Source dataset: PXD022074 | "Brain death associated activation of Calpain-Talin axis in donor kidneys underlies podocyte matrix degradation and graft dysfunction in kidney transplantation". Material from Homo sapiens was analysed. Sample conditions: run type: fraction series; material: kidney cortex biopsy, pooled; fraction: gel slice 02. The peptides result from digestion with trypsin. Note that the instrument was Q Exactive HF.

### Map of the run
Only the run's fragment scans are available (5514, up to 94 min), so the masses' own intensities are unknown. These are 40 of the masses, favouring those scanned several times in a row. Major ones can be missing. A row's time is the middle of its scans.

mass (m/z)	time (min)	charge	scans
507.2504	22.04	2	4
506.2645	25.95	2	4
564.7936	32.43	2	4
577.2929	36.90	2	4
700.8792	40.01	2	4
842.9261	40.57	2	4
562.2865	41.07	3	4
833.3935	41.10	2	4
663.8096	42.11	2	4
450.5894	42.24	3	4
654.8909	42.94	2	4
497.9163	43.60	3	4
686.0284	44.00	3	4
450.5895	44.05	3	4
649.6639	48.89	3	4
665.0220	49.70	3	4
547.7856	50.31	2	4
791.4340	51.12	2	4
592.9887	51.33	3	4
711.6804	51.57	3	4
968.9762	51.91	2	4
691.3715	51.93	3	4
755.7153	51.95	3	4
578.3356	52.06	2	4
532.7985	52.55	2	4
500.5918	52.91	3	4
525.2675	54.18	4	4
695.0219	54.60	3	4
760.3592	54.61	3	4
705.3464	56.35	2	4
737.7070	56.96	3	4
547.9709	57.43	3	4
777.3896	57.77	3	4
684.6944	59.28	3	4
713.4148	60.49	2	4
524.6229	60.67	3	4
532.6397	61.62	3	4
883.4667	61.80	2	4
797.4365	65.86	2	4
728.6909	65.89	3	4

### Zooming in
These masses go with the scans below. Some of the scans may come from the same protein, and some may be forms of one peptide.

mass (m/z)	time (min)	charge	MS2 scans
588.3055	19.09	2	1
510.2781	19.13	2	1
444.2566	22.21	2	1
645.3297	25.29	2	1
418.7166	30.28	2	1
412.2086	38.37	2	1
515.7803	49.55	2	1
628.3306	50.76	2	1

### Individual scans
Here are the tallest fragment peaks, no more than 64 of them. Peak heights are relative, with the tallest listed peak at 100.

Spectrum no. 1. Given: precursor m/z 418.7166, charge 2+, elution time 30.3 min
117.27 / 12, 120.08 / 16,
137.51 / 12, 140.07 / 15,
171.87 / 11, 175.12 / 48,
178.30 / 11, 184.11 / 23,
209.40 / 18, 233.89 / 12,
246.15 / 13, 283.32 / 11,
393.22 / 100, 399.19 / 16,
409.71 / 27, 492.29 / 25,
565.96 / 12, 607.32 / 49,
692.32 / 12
Peptide matches:
* QTDVFAR [0.99]
Source protein: Intermembrane lipid transfer protein VPS13C (VPS13C, Q709C8)
Fragment annotation: immonium F at 120.08, y1 at 175.12, y2 at 246.15, y3 at 393.22, prec-H2O++ at 409.71, y4 at 492.29, y5 at 607.32

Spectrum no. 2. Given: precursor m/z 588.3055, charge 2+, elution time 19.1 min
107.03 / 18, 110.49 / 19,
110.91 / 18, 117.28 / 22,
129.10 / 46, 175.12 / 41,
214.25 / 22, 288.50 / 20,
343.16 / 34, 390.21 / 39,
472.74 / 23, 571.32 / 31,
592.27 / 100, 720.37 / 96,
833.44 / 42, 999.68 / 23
Peptide matches:
* VDQLKSDQSR [0.99]
Source protein: Keratin, type II cytoskeletal 1 (KRT1, P04264) (or a close relative), a common contaminant
Fragment annotation: y1 at 175.12, b3 at 343.16, y3 at 390.21, y8-NH3++ at 472.74, y5 at 592.27, y6 at 720.37, y7 at 833.44

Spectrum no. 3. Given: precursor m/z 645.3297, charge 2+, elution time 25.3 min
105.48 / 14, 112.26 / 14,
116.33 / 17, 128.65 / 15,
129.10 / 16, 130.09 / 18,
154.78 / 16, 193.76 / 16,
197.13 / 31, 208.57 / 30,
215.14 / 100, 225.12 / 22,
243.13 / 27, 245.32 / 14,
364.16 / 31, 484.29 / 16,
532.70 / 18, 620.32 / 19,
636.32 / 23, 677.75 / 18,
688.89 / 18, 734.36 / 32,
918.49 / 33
Peptide matches:
* ELEALNKQC(cam)GK [0.99]
Source protein: Microtubule-actin cross-linking factor 1, isoforms 1/2/3/4/5 (MACF1, Q9UPN3)
Fragment annotation: y1-H2O at 129.10, y1-NH3 at 130.09, a2 at 215.14, b2-H2O at 225.12, b2 at 243.13, y3 at 364.16, y5 at 620.32, prec-H2O++ at 636.32, y6 at 734.36, y8 at 918.49

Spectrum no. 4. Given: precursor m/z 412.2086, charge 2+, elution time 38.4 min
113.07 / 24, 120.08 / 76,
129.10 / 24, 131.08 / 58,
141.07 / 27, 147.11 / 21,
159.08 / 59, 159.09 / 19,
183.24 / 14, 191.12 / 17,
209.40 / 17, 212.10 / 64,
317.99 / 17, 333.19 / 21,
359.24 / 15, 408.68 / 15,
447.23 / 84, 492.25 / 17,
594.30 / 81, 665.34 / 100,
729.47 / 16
Peptide matches:
* GTAFGGWK [0.99]
Source protein: Alcohol dehydrogenase class-3 (ADH5, P11766)
Fragment annotation: immonium F at 120.08, y1-H2O at 129.10, a2 at 131.08, b2-H2O at 141.07, y1 at 147.11, b2 at 159.08, immonium W at 159.09, b3-H2O at 212.10, y2 at 333.19, y4 at 447.23, y5 at 594.30, y6 at 665.34

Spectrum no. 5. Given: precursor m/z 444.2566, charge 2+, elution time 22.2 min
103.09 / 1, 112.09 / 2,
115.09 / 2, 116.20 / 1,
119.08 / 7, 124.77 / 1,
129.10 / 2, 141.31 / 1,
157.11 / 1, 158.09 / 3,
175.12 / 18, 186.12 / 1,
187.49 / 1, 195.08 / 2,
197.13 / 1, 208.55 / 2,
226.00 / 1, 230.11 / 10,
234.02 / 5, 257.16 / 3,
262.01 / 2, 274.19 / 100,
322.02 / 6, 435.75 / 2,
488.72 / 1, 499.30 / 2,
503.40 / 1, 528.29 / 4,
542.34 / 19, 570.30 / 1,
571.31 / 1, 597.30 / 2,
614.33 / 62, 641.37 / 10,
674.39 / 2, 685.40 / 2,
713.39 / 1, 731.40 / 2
Peptide matches:
* TQLRDVR [0.85]
Source protein: Laminin subunit alpha-5 (LAMA5, O15230)
Fragment annotation: immonium R-NH3 at 112.09, y1-H2O at 157.11, y1-NH3 at 158.09, y1 at 175.12, b2 at 230.11, y2-NH3 at 257.16, y2 at 274.19, prec-NH3++ at 435.75, b4 at 499.30, y4-NH3 at 528.29, b5-NH3 at 597.30, b5 at 614.33, y5-NH3 at 641.37, a6 at 685.40, b6 at 713.39

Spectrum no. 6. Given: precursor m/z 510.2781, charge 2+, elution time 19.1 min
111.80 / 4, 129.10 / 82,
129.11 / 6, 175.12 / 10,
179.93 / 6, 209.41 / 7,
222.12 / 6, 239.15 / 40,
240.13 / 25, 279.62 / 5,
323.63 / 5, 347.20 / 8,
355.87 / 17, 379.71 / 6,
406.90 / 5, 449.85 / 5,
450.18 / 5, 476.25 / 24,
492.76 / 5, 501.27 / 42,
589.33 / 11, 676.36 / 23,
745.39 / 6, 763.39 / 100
Peptide matches:
* QKSSLEATR [0.99]
Source protein: Microtubule-actin cross-linking factor 1, isoforms 1/2/3/4/5 (MACF1, Q9UPN3)
Fragment annotation: immonium R at 129.11, y1 at 175.12, b2-H2O at 239.15, b2-NH3 at 240.13, y3 at 347.20, y4 at 476.25, prec-H2O++ at 501.27, y5 at 589.33, y6 at 676.36, y7-H2O at 745.39, y7 at 763.39

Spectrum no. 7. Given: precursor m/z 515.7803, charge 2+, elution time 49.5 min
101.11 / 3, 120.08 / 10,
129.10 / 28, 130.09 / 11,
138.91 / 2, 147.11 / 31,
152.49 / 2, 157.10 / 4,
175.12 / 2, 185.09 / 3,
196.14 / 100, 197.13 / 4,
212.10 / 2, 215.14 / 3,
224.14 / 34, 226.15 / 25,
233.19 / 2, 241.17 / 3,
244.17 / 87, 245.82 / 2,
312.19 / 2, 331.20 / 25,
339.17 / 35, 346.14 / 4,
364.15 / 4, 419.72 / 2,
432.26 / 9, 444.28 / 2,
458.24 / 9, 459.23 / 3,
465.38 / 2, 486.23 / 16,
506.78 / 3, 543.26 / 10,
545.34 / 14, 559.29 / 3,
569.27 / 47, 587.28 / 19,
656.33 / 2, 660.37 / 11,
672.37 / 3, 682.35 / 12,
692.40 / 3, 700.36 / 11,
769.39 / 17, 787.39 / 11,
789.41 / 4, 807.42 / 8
Peptide matches:
* TGKQDGLSPK [0.85]
Source protein: SH3 and PX domain-containing protein 2B (SH3PXD2B, A1X283)
Fragment annotation: immonium K at 101.11, y1-H2O at 129.10, y1-NH3 at 130.09, y1 at 147.11, SP-CO internal at 157.10, SP internal at 185.09, y2-H2O at 226.15, y2 at 244.17, y3 at 331.20, y4 at 444.28, prec-H2O++ at 506.78, a6 at 559.29, b6-H2O at 569.27, b6 at 587.28, a7 at 672.37, b7-H2O at 682.35, b7 at 700.36, b8-H2O at 769.39, b8 at 787.39

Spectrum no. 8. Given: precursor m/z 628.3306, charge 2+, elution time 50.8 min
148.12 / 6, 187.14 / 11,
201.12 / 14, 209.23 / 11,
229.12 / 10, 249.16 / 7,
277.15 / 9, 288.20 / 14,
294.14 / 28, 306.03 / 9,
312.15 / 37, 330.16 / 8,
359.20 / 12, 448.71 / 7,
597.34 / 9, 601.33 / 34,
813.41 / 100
Peptide matches:
* EVTIPDLEPSR [0.99]
Source protein: Tenascin-X (TNXB, P22105)
Fragment annotation: a2 at 201.12, b2 at 229.12, b3-H2O at 312.15, b3 at 330.16, y3 at 359.20, y5 at 601.33, y7 at 813.41

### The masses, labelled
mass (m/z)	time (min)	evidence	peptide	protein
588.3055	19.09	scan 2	VDQLKSDQSR	KRT1 (or a close relative), a contaminant
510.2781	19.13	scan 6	QKSSLEATR	MACF1
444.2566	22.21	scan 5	TQLRDVR	LAMA5
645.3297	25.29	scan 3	ELEALNKQC(cam)GK	MACF1
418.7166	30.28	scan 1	QTDVFAR	VPS13C
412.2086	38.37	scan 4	GTAFGGWK	ADH5
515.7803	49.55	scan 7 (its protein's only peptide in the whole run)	TGKQDGLSPK	SH3PXD2B (rests on one peptide)
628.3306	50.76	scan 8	EVTIPDLEPSR	TNXB

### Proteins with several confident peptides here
- Scans 3 and 6: 2 peptides of Microtubule-actin cross-linking factor 1, isoforms 1/2/3/4/5 (MACF1, Q9UPN3). These scans cover residues 4165-4173 and 5206-5216 of its 7388 residues.